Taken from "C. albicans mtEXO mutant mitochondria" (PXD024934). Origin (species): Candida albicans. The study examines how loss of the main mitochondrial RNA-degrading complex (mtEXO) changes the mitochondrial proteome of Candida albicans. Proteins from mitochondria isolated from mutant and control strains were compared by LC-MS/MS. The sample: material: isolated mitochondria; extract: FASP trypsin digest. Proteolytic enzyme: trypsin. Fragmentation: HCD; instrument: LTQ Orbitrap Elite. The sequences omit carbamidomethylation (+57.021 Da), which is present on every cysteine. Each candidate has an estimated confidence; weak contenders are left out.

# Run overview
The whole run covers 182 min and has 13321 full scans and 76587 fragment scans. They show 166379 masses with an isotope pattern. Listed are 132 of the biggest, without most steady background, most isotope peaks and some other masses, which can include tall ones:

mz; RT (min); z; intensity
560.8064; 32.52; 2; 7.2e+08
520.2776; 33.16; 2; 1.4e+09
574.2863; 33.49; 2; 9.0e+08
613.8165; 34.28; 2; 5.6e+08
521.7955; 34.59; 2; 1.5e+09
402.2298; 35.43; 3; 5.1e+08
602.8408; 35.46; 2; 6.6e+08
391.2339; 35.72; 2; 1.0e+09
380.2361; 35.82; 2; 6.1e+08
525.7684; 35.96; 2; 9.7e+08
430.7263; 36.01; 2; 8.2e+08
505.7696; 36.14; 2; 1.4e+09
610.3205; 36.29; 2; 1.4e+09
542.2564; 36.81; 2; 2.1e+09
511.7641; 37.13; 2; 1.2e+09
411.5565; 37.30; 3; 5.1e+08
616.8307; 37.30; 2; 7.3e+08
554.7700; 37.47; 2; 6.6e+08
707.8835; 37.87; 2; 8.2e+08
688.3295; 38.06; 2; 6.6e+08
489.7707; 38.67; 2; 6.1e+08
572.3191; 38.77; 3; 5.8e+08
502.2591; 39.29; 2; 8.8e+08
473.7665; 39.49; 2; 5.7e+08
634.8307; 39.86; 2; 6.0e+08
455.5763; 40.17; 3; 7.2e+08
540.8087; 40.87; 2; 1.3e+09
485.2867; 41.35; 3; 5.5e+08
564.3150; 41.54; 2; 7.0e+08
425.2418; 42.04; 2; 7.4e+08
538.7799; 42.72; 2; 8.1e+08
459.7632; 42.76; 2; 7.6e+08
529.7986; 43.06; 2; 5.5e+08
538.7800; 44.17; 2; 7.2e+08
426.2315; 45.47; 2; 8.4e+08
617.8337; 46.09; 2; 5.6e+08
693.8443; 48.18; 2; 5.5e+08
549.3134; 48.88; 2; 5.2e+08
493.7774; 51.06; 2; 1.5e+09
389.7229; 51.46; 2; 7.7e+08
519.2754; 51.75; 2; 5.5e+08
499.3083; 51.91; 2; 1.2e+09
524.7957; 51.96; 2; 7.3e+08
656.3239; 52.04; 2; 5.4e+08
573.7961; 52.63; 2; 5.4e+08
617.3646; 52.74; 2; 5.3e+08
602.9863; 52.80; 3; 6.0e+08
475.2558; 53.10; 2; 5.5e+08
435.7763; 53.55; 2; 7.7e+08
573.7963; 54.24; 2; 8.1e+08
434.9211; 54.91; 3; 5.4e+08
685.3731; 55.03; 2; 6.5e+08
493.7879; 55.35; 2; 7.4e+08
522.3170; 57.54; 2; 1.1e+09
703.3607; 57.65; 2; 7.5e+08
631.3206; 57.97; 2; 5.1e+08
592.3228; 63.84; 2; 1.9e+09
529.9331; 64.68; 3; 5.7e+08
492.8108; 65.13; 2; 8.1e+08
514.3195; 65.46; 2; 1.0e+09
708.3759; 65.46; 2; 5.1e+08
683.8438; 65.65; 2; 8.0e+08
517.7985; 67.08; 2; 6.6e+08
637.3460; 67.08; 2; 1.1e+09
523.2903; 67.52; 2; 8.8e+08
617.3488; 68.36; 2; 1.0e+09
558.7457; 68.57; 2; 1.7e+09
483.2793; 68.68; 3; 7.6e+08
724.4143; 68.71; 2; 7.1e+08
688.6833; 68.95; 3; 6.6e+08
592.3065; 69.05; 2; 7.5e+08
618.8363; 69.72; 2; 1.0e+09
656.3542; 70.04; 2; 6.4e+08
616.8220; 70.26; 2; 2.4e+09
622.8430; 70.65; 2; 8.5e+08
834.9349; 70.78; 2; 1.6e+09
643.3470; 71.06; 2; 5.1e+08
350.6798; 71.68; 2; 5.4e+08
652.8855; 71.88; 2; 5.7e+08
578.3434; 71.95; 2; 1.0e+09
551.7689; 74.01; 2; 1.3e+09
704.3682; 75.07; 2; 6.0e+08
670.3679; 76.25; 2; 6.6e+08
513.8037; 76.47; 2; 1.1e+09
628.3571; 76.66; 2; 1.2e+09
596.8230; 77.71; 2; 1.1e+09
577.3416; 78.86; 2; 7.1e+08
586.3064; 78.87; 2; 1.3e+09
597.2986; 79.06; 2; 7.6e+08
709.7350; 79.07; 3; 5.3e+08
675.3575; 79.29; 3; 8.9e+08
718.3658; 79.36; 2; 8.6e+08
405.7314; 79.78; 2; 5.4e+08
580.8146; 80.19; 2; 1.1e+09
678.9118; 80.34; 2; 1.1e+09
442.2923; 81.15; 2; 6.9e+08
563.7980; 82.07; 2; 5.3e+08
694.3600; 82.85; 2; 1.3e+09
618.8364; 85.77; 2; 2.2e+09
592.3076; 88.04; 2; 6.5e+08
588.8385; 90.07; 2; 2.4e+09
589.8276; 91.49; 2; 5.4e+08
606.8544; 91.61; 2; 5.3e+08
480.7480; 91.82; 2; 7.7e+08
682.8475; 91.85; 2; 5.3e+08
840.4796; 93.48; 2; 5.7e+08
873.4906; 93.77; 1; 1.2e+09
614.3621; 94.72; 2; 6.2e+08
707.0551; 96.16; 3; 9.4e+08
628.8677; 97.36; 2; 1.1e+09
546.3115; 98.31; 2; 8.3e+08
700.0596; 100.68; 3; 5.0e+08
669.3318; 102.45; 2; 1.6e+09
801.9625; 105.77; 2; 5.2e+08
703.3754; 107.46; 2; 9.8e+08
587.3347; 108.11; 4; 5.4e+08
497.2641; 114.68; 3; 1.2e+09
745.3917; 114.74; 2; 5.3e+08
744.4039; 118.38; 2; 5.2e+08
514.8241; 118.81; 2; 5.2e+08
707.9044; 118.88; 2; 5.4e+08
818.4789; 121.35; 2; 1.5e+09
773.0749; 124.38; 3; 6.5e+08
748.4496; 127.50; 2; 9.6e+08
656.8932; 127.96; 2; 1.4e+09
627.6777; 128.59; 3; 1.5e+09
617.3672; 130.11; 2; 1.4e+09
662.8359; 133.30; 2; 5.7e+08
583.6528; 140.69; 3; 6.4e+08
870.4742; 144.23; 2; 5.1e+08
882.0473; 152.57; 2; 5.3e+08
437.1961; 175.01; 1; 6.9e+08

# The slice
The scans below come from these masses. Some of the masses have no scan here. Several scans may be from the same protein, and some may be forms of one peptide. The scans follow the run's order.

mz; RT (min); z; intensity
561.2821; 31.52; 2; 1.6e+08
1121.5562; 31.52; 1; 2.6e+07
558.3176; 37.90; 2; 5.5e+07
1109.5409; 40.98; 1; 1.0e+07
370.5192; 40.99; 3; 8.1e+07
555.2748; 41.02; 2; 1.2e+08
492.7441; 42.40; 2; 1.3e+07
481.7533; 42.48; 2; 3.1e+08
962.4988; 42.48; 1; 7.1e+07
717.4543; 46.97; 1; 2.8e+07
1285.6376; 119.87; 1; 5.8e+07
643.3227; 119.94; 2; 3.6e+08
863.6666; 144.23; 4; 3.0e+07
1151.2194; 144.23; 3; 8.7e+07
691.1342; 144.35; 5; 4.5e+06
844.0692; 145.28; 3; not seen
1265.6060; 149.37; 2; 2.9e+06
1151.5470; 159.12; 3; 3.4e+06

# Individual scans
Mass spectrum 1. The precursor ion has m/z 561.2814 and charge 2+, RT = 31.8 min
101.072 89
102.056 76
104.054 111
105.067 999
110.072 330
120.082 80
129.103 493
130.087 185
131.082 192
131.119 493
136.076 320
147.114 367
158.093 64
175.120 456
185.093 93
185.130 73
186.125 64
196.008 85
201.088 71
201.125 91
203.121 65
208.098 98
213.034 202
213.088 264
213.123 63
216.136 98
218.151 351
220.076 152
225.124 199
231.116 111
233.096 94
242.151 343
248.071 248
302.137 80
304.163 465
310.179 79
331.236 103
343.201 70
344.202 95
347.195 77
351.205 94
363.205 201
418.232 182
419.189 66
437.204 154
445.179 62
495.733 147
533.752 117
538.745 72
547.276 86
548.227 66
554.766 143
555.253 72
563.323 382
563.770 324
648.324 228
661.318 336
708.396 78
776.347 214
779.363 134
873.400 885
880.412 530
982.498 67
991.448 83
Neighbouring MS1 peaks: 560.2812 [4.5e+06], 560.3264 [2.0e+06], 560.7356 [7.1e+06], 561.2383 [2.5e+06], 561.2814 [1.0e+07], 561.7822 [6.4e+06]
Rank 1: IQTMTEAEAK (firm)
Peak assignments:
101.072 89 imm. Q
102.056 76 imm. E
104.054 111 imm. M
105.067 999 unassigned
110.072 330 unassigned
120.082 80 unassigned
129.103 493 y1-H2O
130.087 185 y1-NH3
131.082 192 unassigned
131.119 493 unassigned
136.076 320 unassigned
147.114 367 y1
158.093 64 unassigned
175.120 456 unassigned
185.093 93 unassigned
185.130 73 unassigned
186.125 64 unassigned
196.008 85 unassigned
201.088 71 unassigned
201.125 91 y2-NH3
203.121 65 unassigned
208.098 98 unassigned
213.034 202 unassigned
213.088 264 unassigned
213.123 63 unassigned
216.136 98 unassigned
218.151 351 y2
220.076 152 unassigned
225.124 199 b2-NH3
231.116 111 unassigned
233.096 94 unassigned
242.151 343 b2
248.071 248 unassigned
302.137 80 int TEA
304.163 465 unassigned
310.179 79 unassigned
331.236 103 unassigned
343.201 70 b3
344.202 95 unassigned
347.195 77 y3
351.205 94 unassigned
363.205 201 unassigned
418.232 182 y4
419.189 66 unassigned
437.204 154 unassigned
445.179 62 unassigned
495.733 147 y9-H2O++
533.752 117 unassigned
538.745 72 unassigned
547.276 86 y5
548.227 66 unassigned
554.766 143 unassigned
555.253 72 unassigned
563.323 382 unassigned
563.770 324 unassigned
648.324 228 y6
661.318 336 unassigned
708.396 78 unassigned
776.347 214 unassigned
779.363 134 y7
873.400 885 unassigned
880.412 530 y8
982.498 67 unassigned
991.448 83 y9-NH3

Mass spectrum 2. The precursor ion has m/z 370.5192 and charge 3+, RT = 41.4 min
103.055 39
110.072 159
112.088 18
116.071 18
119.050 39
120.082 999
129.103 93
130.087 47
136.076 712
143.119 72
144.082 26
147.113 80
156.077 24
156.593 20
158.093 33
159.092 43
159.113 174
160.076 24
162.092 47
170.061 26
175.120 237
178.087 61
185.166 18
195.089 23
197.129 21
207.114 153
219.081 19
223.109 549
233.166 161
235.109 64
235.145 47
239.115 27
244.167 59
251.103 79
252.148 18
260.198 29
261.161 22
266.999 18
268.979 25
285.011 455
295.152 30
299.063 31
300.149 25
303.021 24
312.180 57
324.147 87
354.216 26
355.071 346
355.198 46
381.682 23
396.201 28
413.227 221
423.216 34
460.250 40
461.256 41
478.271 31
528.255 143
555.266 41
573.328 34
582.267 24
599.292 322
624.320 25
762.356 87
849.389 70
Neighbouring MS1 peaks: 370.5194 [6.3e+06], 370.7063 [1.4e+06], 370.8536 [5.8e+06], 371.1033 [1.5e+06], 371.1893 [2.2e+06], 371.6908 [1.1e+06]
Rank 1: LFSYADTHR (firm)
Peak assignments:
103.055 39 unassigned
110.072 159 imm. H
112.088 18 imm. R-NH3
116.071 18 unassigned
119.050 39 unassigned
120.082 999 imm. F
129.103 93 unassigned
130.087 47 unassigned
136.076 712 imm. Y
143.119 72 unassigned
144.082 26 unassigned
147.113 80 unassigned
156.077 24 unassigned
156.593 20 y2++
158.093 33 y1-NH3
159.092 43 unassigned
159.113 174 unassigned
160.076 24 unassigned
162.092 47 unassigned
170.061 26 unassigned
175.120 237 y1
178.087 61 unassigned
185.166 18 unassigned
195.089 23 unassigned
197.129 21 unassigned
207.114 153 int FS-CO
219.081 19 unassigned
223.109 549 int SY-CO
233.166 161 a2
235.109 64 int FS
235.145 47 unassigned
239.115 27 int TH
244.167 59 unassigned
251.103 79 int SY
252.148 18 unassigned
260.198 29 unassigned
261.161 22 b2
266.999 18 unassigned
268.979 25 unassigned
285.011 455 unassigned
295.152 30 y2-NH3
299.063 31 unassigned
300.149 25 y5++
303.021 24 unassigned
312.180 57 y2
324.147 87 unassigned
354.216 26 unassigned
355.071 346 unassigned
355.198 46 unassigned
381.682 23 y6++
396.201 28 y3-NH3
413.227 221 y3
423.216 34 unassigned
460.250 40 unassigned
461.256 41 unassigned
478.271 31 unassigned
528.255 143 y4
555.266 41 unassigned
573.328 34 unassigned
582.267 24 y5-NH3
599.292 322 y5
624.320 25 unassigned
762.356 87 y6
849.389 70 y7

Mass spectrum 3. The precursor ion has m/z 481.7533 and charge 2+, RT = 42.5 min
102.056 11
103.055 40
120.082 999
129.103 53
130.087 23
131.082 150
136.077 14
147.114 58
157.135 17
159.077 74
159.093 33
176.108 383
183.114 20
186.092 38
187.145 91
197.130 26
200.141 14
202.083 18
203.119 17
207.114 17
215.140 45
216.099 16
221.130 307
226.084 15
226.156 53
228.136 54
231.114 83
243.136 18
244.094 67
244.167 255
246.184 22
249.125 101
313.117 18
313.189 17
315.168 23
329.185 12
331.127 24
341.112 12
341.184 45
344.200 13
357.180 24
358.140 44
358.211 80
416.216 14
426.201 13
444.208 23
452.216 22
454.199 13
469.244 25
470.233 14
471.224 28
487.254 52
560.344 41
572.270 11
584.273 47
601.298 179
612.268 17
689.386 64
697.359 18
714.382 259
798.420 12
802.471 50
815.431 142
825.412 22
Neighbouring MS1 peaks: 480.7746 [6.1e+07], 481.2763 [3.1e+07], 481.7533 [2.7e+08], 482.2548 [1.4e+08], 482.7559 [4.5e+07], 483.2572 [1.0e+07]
Rank 1: FTLNENPK (firm)
Peak assignments:
102.056 11 imm. E
103.055 40 unassigned
120.082 999 imm. F
129.103 53 y1-H2O
130.087 23 y1-NH3
131.082 150 unassigned
136.077 14 unassigned
147.114 58 y1
157.135 17 unassigned
159.077 74 unassigned
159.093 33 unassigned
176.108 383 unassigned
183.114 20 unassigned
186.092 38 unassigned
187.145 91 int TL-CO
197.130 26 int TL-H2O
200.141 14 int LN-CO
202.083 18 unassigned
203.119 17 unassigned
207.114 17 unassigned
215.140 45 int TL
216.099 16 int NE-CO
221.130 307 a2
226.084 15 int NE-H2O
226.156 53 y2-H2O
228.136 54 int LN
231.114 83 b2-H2O
243.136 18 unassigned
244.094 67 int NE
244.167 255 y2
246.184 22 unassigned
249.125 101 b2
313.117 18 unassigned
313.189 17 unassigned
315.168 23 unassigned
329.185 12 int TLN
331.127 24 unassigned
341.112 12 unassigned
341.184 45 y3-NH3
344.200 13 b3-H2O
357.180 24 int LNE
358.140 44 int NEN
358.211 80 y3
416.216 14 unassigned
426.201 13 unassigned
444.208 23 unassigned
452.216 22 unassigned
454.199 13 unassigned
469.244 25 y4-H2O
470.233 14 unassigned
471.224 28 int LNEN
487.254 52 y4
560.344 41 unassigned
572.270 11 unassigned
584.273 47 y5-NH3
601.298 179 y5
612.268 17 unassigned
689.386 64 unassigned
697.359 18 y6-NH3
714.382 259 y6
798.420 12 unassigned
802.471 50 unassigned
815.431 142 y7
825.412 22 unassigned

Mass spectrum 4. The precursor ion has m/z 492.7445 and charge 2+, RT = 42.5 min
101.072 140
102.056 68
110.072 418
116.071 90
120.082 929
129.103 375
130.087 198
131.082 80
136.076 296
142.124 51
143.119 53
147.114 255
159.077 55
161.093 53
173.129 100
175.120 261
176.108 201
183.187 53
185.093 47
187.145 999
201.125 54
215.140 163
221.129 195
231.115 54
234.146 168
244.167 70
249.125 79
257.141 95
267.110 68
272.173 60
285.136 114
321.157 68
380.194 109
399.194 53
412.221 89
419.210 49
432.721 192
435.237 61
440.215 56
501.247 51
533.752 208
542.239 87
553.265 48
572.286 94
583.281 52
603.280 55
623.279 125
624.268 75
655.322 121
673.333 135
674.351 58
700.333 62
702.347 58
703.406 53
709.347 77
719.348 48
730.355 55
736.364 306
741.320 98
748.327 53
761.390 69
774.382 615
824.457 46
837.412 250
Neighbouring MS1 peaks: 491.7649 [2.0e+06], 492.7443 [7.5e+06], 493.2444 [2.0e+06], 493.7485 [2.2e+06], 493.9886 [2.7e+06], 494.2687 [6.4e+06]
Compared with scan 3, the neutral mass is about 21.98 Da heavier. Shared peaks include scan 3's b2, y1 and y2. Moved by the same mass: that scan's y5 to 623.279, y6 to 736.364, y7 to 837.412.
Rank 1: FTLNENPK + a sodium ion in place of a proton (+21.982 Da) (site open) (good)
Peak assignments:
101.072 140 unassigned
102.056 68 unassigned
110.072 418 unassigned
116.071 90 unassigned
120.082 929 imm. F
129.103 375 y1-H2O
130.087 198 y1-NH3
131.082 80 unassigned
136.076 296 unassigned
142.124 51 unassigned
143.119 53 unassigned
147.114 255 y1
159.077 55 unassigned
161.093 53 unassigned
173.129 100 unassigned
175.120 261 unassigned
176.108 201 unassigned
183.187 53 unassigned
185.093 47 unassigned
187.145 999 unassigned
201.125 54 unassigned
215.140 163 unassigned
221.129 195 a2
231.115 54 b2-H2O
234.146 168 unassigned
244.167 70 y2
249.125 79 b2
257.141 95 unassigned
267.110 68 unassigned
272.173 60 unassigned
285.136 114 unassigned
321.157 68 unassigned
380.194 109 unassigned
399.194 53 unassigned
412.221 89 unassigned
419.210 49 y7++
432.721 192 unassigned
435.237 61 unassigned
440.215 56 unassigned
501.247 51 unassigned
533.752 208 unassigned
542.239 87 unassigned
553.265 48 unassigned
572.286 94 unassigned
583.281 52 unassigned
603.280 55 unassigned
623.279 125 y5
624.268 75 unassigned
655.322 121 unassigned
673.333 135 unassigned
674.351 58 unassigned
700.333 62 unassigned
702.347 58 unassigned
703.406 53 unassigned
709.347 77 unassigned
719.348 48 unassigned
730.355 55 unassigned
736.364 306 y6
741.320 98 b6
748.327 53 unassigned
761.390 69 unassigned
774.382 615 unassigned
824.457 46 unassigned
837.412 250 y7

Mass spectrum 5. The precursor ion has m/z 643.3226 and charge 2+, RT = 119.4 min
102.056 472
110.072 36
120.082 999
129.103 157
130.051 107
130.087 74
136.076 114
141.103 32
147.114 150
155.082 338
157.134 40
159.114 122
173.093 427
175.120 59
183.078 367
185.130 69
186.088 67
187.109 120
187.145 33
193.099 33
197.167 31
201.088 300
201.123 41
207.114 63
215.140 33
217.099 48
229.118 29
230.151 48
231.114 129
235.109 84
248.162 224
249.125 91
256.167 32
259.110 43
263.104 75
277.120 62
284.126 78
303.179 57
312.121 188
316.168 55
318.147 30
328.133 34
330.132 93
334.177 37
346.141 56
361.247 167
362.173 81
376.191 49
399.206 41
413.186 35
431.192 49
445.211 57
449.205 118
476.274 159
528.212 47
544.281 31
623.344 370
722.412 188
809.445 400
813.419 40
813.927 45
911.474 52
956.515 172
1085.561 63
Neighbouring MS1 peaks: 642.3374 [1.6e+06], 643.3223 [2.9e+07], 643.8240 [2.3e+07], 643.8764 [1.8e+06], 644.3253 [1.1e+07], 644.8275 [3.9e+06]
Rank 1: EAEFSVFDLTK (firm)
Peak assignments:
102.056 472 a1
110.072 36 unassigned
120.082 999 imm. F
129.103 157 y1-H2O
130.051 107 unassigned
130.087 74 y1-NH3
136.076 114 unassigned
141.103 32 unassigned
147.114 150 y1
155.082 338 unassigned
157.134 40 unassigned
159.114 122 int SV-CO
173.093 427 a2
175.120 59 unassigned
183.078 367 b2-H2O
185.130 69 unassigned
186.088 67 unassigned
187.109 120 int SV
187.145 33 int LT-CO
193.099 33 unassigned
197.167 31 unassigned
201.088 300 b2
201.123 41 int DL-CO
207.114 63 int FS-CO
215.140 33 int LT
217.099 48 int FS-H2O
229.118 29 int DL
230.151 48 y2-H2O
231.114 129 unassigned
235.109 84 int FS
248.162 224 y2
249.125 91 int EF-CO
256.167 32 unassigned
259.110 43 int EF-H2O
263.104 75 int FD
277.120 62 int EF
284.126 78 unassigned
303.179 57 unassigned
312.121 188 b3-H2O
316.168 55 int FSV-H2O
318.147 30 unassigned
328.133 34 unassigned
330.132 93 b3
334.177 37 int FSV
346.141 56 unassigned
361.247 167 y3
362.173 81 int VFD
376.191 49 int FDL
399.206 41 unassigned
413.186 35 unassigned
431.192 49 unassigned
445.211 57 unassigned
449.205 118 int SVFD
476.274 159 y4
528.212 47 unassigned
544.281 31 unassigned
623.344 370 y5
722.412 188 y6
809.445 400 y7
813.419 40 unassigned
813.927 45 unassigned
911.474 52 unassigned
956.515 172 y8
1085.561 63 y9

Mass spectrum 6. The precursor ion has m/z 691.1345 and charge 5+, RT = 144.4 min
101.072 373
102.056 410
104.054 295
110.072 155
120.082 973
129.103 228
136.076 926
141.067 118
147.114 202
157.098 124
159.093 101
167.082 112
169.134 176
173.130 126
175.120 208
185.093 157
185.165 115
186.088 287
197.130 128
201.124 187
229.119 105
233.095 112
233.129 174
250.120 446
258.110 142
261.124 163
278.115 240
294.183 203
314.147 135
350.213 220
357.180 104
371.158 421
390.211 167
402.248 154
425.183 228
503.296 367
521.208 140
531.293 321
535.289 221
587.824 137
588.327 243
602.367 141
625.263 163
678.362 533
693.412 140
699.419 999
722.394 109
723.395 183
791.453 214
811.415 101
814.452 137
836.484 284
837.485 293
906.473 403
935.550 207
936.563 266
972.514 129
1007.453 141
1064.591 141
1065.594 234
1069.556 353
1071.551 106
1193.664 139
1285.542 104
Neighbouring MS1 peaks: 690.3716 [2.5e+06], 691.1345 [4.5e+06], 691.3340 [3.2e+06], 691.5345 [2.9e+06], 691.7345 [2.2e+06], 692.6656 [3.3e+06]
Rank 1: NYFAEVEQAAFSPAHTVPYMEPSADPVLQSR (good)
Peak assignments:
101.072 373 imm. Q
102.056 410 imm. E
104.054 295 imm. M
110.072 155 imm. H
120.082 973 imm. F
129.103 228 unassigned
136.076 926 imm. Y
141.067 118 unassigned
147.114 202 unassigned
157.098 124 int SP-CO
159.093 101 unassigned
167.082 112 int SP-H2O
169.134 176 int VP-CO
173.130 126 int TV-CO
175.120 208 y1
185.093 157 int SP
185.165 115 unassigned
186.088 287 unassigned
197.130 128 int VP
201.124 187 int TV
229.119 105 int EV
233.095 112 unassigned
233.129 174 int PY-CO
250.120 446 a2
258.110 142 int EQ
261.124 163 int PY
278.115 240 b2
294.183 203 unassigned
314.147 135 unassigned
350.213 220 y6++
357.180 104 int VEQ
371.158 421 int PSAD
390.211 167 y3
402.248 154 unassigned
425.183 228 b3
503.296 367 y4
521.208 140 int PYME
531.293 321 unassigned
535.289 221 y10++
587.824 137 unassigned
588.327 243 unassigned
602.367 141 y5
625.263 163 b5
678.362 533 unassigned
693.412 140 unassigned
699.419 999 y6
722.394 109 unassigned
723.395 183 unassigned
791.453 214 unassigned
811.415 101 unassigned
814.452 137 y7
836.484 284 unassigned
837.485 293 unassigned
906.473 403 unassigned
935.550 207 unassigned
936.563 266 unassigned
972.514 129 y9
1007.453 141 unassigned
1064.591 141 unassigned
1065.594 234 unassigned
1069.556 353 y10
1071.551 106 unassigned
1193.664 139 unassigned
1285.542 104 unassigned

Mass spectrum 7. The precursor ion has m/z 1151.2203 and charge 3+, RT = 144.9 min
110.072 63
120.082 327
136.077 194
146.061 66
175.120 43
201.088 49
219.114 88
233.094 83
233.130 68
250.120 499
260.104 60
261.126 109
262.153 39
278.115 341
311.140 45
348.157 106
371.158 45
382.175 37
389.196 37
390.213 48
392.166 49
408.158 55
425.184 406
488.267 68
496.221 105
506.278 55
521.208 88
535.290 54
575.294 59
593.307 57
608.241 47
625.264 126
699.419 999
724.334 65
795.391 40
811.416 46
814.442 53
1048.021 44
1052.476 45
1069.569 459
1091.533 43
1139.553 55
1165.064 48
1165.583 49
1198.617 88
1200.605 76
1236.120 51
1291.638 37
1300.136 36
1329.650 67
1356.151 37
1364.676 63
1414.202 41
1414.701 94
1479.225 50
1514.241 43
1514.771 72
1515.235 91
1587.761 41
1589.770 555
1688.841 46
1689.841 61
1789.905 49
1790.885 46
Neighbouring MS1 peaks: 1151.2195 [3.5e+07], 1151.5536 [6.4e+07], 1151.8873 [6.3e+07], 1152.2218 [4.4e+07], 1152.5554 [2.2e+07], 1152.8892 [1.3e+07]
The same neutral mass as scan 6, at another charge. Recurring here: scan 6's b3, b5, y1, y3, y6, y7, y10 and y10++.
Rank 1: NYFAEVEQAAFSPAHTVPYMEPSADPVLQSR (firm)
Peak assignments:
110.072 63 imm. H
120.082 327 imm. F
136.077 194 imm. Y
146.061 66 unassigned
175.120 43 y1
201.088 49 int AE
219.114 88 int FA
233.094 83 unassigned
233.130 68 int PY-CO
250.120 499 a2
260.104 60 b2-H2O
261.126 109 int PY
262.153 39 y2
278.115 341 b2
311.140 45 int YF
348.157 106 int FAE
371.158 45 int PSAD
382.175 37 unassigned
389.196 37 unassigned
390.213 48 y3
392.166 49 int PYM
408.158 55 b3-NH3
425.184 406 b3
488.267 68 unassigned
496.221 105 b4
506.278 55 int PAHTV
521.208 88 int PYME
535.290 54 y10++
575.294 59 unassigned
593.307 57 unassigned
608.241 47 b5-NH3
625.264 126 b5
699.419 999 y6
724.334 65 b6
795.391 40 y14++
811.416 46 unassigned
814.442 53 y7
1048.021 44 y19++
1052.476 45 b9
1069.569 459 y10
1091.533 43 y20++
1139.553 55 unassigned
1165.064 48 y21++
1165.583 49 unassigned
1198.617 88 y11
1200.605 76 y22++
1236.120 51 y23++
1291.638 37 y24-NH3++
1300.136 36 y24++
1329.650 67 y12
1356.151 37 y25-NH3++
1364.676 63 y25++
1414.202 41 y26++
1414.701 94 y26++ isotope
1479.225 50 unassigned
1514.241 43 y28++
1514.771 72 unassigned
1515.235 91 unassigned
1587.761 41 y29++
1589.770 555 y14
1688.841 46 y15
1689.841 61 y15 isotope
1789.905 49 y16
1790.885 46 unassigned

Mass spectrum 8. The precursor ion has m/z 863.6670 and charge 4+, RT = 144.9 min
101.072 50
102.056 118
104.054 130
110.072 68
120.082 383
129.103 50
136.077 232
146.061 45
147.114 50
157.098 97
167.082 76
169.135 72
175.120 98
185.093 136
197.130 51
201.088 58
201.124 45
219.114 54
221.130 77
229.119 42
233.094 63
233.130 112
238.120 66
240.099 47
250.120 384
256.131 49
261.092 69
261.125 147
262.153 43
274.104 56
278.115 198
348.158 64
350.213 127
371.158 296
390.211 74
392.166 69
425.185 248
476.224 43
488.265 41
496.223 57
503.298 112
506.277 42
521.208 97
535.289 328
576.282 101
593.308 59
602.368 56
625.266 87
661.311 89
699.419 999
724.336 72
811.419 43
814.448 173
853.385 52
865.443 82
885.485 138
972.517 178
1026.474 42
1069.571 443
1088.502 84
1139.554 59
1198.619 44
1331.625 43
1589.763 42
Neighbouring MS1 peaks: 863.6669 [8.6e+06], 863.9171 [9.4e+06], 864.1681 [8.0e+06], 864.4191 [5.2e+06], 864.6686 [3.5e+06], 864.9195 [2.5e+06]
Same neutral mass as scan 7, in a different charge state and at about the same time. Shared peaks include scan 7's y2, y3, y6, y7, y10, y10++, y11 and y14.
Rank 1: NYFAEVEQAAFSPAHTVPYMEPSADPVLQSR (firm)
Peak assignments:
101.072 50 imm. Q
102.056 118 imm. E
104.054 130 imm. M
110.072 68 imm. H
120.082 383 imm. F
129.103 50 unassigned
136.077 232 imm. Y
146.061 45 unassigned
147.114 50 unassigned
157.098 97 int SP-CO
167.082 76 int SP-H2O
169.135 72 int VP-CO
175.120 98 y1
185.093 136 int SP
197.130 51 int VP
201.088 58 int AE
201.124 45 int TV
219.114 54 int FA
221.130 77 unassigned
229.119 42 int EV
233.094 63 unassigned
233.130 112 int PY-CO
238.120 66 int SPA-H2O
240.099 47 unassigned
250.120 384 a2
256.131 49 int SPA
261.092 69 b2-NH3
261.125 147 int PY
262.153 43 y2
274.104 56 int SAD
278.115 198 b2
348.158 64 int FAE
350.213 127 y6++
371.158 296 int PSAD
390.211 74 y3
392.166 69 int PYM
425.185 248 b3
476.224 43 unassigned
488.265 41 unassigned
496.223 57 b4
503.298 112 y4
506.277 42 int PAHTV
521.208 97 int PYME
535.289 328 y10++
576.282 101 unassigned
593.308 59 unassigned
602.368 56 y5
625.266 87 b5
661.311 89 unassigned
699.419 999 y6
724.336 72 b6
811.419 43 unassigned
814.448 173 y7
853.385 52 b7
865.443 82 unassigned
885.485 138 y8
972.517 178 y9
1026.474 42 unassigned
1069.571 443 y10
1088.502 84 unassigned
1139.554 59 unassigned
1198.619 44 y11
1331.625 43 unassigned
1589.763 42 y14

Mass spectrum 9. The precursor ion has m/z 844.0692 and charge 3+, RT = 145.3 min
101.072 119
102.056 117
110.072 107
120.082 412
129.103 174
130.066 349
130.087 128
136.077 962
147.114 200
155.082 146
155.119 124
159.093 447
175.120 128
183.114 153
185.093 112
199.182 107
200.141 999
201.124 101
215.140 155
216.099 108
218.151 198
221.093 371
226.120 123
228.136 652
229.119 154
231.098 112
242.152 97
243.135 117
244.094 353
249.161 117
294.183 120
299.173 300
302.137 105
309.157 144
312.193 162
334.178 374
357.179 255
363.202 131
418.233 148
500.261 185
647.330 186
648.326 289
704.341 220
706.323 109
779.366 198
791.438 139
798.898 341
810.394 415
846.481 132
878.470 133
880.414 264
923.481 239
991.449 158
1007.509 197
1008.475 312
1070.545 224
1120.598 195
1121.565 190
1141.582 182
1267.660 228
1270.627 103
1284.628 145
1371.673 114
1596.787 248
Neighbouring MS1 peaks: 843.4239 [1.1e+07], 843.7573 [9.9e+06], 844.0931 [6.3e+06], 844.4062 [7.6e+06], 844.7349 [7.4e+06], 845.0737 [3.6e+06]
Compared with scan 1, the neutral mass is about 1408.64 Da heavier. Recurring here: that scan's y1, y2, y4, y6, y7 and y8.
Rank 1: NIAAGNYPSWTAYIQTMTEAEAK (firm)
Peak assignments:
101.072 119 imm. Q
102.056 117 imm. E
110.072 107 unassigned
120.082 412 unassigned
129.103 174 y1-H2O
130.066 349 unassigned
130.087 128 y1-NH3
136.077 962 imm. Y
147.114 200 y1
155.082 146 unassigned
155.119 124 unassigned
159.093 447 imm. W
175.120 128 unassigned
183.114 153 unassigned
185.093 112 int PS
199.182 107 unassigned
200.141 999 a2
201.124 101 y2-NH3
215.140 155 unassigned
216.099 108 unassigned
218.151 198 y2
221.093 371 unassigned
226.120 123 unassigned
228.136 652 b2
229.119 154 unassigned
231.098 112 int TE
242.152 97 int IQ
243.135 117 unassigned
244.094 353 unassigned
249.161 117 unassigned
294.183 120 unassigned
299.173 300 b3
302.137 105 int TEA
309.157 144 unassigned
312.193 162 unassigned
334.178 374 unassigned
357.179 255 unassigned
363.202 131 unassigned
418.233 148 y4
500.261 185 unassigned
647.330 186 unassigned
648.326 289 y6
704.341 220 b7
706.323 109 int PSWTAY
779.366 198 y7
791.438 139 unassigned
798.898 341 unassigned
810.394 415 unassigned
846.481 132 unassigned
878.470 133 unassigned
880.414 264 y8
923.481 239 unassigned
991.449 158 y9-NH3
1007.509 197 unassigned
1008.475 312 y9
1070.545 224 unassigned
1120.598 195 unassigned
1121.565 190 y10
1141.582 182 unassigned
1267.660 228 unassigned
1270.627 103 unassigned
1284.628 145 y11
1371.673 114 unassigned
1596.787 248 unassigned
Probable second peptide in the scan: YGLINEIEPGATEAFIYFHSTR, 3+, precursor 843.42. Ions: y1 175.120, b2 221.093, b3 334.178, y3 363.202, y4 500.261, y5 647.330, y6 810.394, y7 923.481, y8 1070.545, y9 1141.582, y10 1270.627, y11 1371.673, y14 1596.787

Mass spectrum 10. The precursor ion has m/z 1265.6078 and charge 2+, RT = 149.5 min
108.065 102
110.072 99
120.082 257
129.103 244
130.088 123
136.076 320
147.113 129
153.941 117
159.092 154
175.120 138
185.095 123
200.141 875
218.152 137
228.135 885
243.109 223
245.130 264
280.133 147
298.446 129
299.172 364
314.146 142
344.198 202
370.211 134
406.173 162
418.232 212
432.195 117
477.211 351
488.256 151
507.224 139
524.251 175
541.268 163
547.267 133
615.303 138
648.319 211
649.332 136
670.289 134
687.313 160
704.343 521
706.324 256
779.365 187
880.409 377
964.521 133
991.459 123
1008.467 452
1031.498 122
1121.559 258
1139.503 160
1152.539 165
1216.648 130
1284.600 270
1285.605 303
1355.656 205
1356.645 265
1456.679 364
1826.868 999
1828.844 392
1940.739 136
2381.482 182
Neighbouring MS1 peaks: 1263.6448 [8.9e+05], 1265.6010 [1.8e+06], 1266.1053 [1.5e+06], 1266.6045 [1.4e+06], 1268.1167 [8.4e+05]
Same neutral mass as scan 9, at another charge, but 4 min later. The peaks in common include scan 9's y2, y4, y6, y7, y8, y9, y10 and y11.
Rank 1: NIAAGNYPSWTAYIQTMTEAEAK (firm)
Peak assignments:
108.065 102 unassigned
110.072 99 unassigned
120.082 257 unassigned
129.103 244 y1-H2O
130.088 123 y1-NH3
136.076 320 imm. Y
147.113 129 y1
153.941 117 unassigned
159.092 154 imm. W
175.120 138 unassigned
185.095 123 unassigned
200.141 875 a2
218.152 137 y2
228.135 885 b2
243.109 223 int AGN
245.130 264 unassigned
280.133 147 unassigned
298.446 129 unassigned
299.172 364 b3
314.146 142 int AAGN
344.198 202 unassigned
370.211 134 b4
406.173 162 int AGNY
418.232 212 y4
432.195 117 unassigned
477.211 351 unassigned
488.256 151 unassigned
507.224 139 unassigned
524.251 175 b6-NH3
541.268 163 b6
547.267 133 y5
615.303 138 unassigned
648.319 211 y6
649.332 136 unassigned
670.289 134 unassigned
687.313 160 b7-NH3
704.343 521 b7
706.324 256 int PSWTAY
779.365 187 y7
880.409 377 y8
964.521 133 unassigned
991.459 123 y9-NH3
1008.467 452 y9
1031.498 122 unassigned
1121.559 258 y10
1139.503 160 unassigned
1152.539 165 unassigned
1216.648 130 unassigned
1284.600 270 y11
1285.605 303 y11 isotope
1355.656 205 y12
1356.645 265 unassigned
1456.679 364 y13
1826.868 999 y16
1828.844 392 unassigned
1940.739 136 unassigned
2381.482 182 unassigned

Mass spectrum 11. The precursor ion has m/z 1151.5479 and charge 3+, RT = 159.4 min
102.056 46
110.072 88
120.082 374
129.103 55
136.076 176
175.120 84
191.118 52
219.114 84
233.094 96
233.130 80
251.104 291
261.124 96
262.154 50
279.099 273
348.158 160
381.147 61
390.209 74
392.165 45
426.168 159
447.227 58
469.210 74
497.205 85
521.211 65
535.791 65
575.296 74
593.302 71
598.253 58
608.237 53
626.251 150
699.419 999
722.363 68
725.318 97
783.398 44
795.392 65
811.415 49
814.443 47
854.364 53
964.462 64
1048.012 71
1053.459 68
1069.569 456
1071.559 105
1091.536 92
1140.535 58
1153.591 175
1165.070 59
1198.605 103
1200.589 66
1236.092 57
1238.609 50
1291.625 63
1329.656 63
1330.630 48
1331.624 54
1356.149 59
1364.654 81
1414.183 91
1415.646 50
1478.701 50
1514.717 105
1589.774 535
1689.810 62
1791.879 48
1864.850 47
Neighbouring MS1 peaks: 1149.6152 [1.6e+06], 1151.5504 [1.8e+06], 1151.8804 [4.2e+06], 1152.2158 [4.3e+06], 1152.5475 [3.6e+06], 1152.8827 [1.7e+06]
Compared with scan 7, this peptide measures about 0.98 Da heavier. The peaks in common include that scan's y14, y14++, y19++, y20++, y21++, y22++, y25++ and y26++. Moved by the same mass: that scan's b2 to 279.099, b3 to 426.168, b4 to 497.205, b5 to 626.251, b6 to 725.318.
Rank 1: N[+0.9840]YFAEVEQAAFSPAHTVPYMEPSADPVLQSR (firm)
Peak assignments:
102.056 46 imm. E
110.072 88 imm. H
120.082 374 imm. F
129.103 55 unassigned
136.076 176 imm. Y
175.120 84 y1
191.118 52 int FA-CO
219.114 84 int FA
233.094 96 unassigned
233.130 80 int PY-CO
251.104 291 a2
261.124 96 int PY
262.154 50 y2
279.099 273 b2
348.158 160 int FAE
381.147 61 unassigned
390.209 74 y3
392.165 45 int PYM
426.168 159 b3
447.227 58 int FAEV
469.210 74 a4
497.205 85 b4
521.211 65 int PYME
535.791 65 unassigned
575.296 74 unassigned
593.302 71 unassigned
598.253 58 a5
608.237 53 b5-H2O
626.251 150 b5
699.419 999 y6
722.363 68 unassigned
725.318 97 b6
783.398 44 unassigned
795.392 65 y14++
811.415 49 unassigned
814.443 47 y7
854.364 53 b7
964.462 64 unassigned
1048.012 71 y19++
1053.459 68 b9
1069.569 456 y10
1071.559 105 unassigned
1091.536 92 y20++
1140.535 58 unassigned
1153.591 175 unassigned
1165.070 59 y21++
1198.605 103 y11
1200.589 66 y22++
1236.092 57 y23++
1238.609 50 unassigned
1291.625 63 y24-NH3++
1329.656 63 y12
1330.630 48 unassigned
1331.624 54 unassigned
1356.149 59 y25-NH3++
1364.654 81 y25++
1414.183 91 y26++
1415.646 50 unassigned
1478.701 50 y27++
1514.717 105 unassigned
1589.774 535 y14
1689.810 62 unassigned
1791.879 48 unassigned
1864.850 47 unassigned

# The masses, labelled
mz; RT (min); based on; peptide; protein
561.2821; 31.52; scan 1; IQTMTEAEAK; CAT1
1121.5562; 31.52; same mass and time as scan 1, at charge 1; IQTMTEAEAK; CAT1
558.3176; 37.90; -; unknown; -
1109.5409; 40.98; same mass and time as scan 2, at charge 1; LFSYADTHR; CAT1
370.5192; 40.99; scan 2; LFSYADTHR; CAT1
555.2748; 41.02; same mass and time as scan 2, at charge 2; LFSYADTHR; CAT1
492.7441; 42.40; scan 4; FTLNENPK with a sodium ion in place of a proton (+21.982 Da) (unlocalised); CAT1
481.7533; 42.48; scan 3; FTLNENPK; CAT1
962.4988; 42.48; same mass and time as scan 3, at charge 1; FTLNENPK; CAT1
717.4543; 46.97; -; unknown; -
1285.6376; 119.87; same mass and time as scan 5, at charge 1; EAEFSVFDLTK; CAT1
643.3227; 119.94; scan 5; EAEFSVFDLTK; CAT1
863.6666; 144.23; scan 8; NYFAEVEQAAFSPAHTVPYMEPSADPVLQSR; CAT1
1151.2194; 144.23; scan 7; NYFAEVEQAAFSPAHTVPYMEPSADPVLQSR; CAT1
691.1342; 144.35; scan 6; NYFAEVEQAAFSPAHTVPYMEPSADPVLQSR; CAT1
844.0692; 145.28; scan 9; NIAAGNYPSWTAYIQTMTEAEAK; CAT1
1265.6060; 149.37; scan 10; NIAAGNYPSWTAYIQTMTEAEAK; CAT1
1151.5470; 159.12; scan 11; N[+0.9840]YFAEVEQAAFSPAHTVPYMEPSADPVLQSR; CAT1

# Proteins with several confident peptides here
- Scans 1, 2, 3, 4, 5, 6, 7, 8, 9, 10 and 11: 6 peptides of Peroxisomal catalase (CAT1, O13289). These scans cover residues 246-279 and 294-341 of its 485 residues.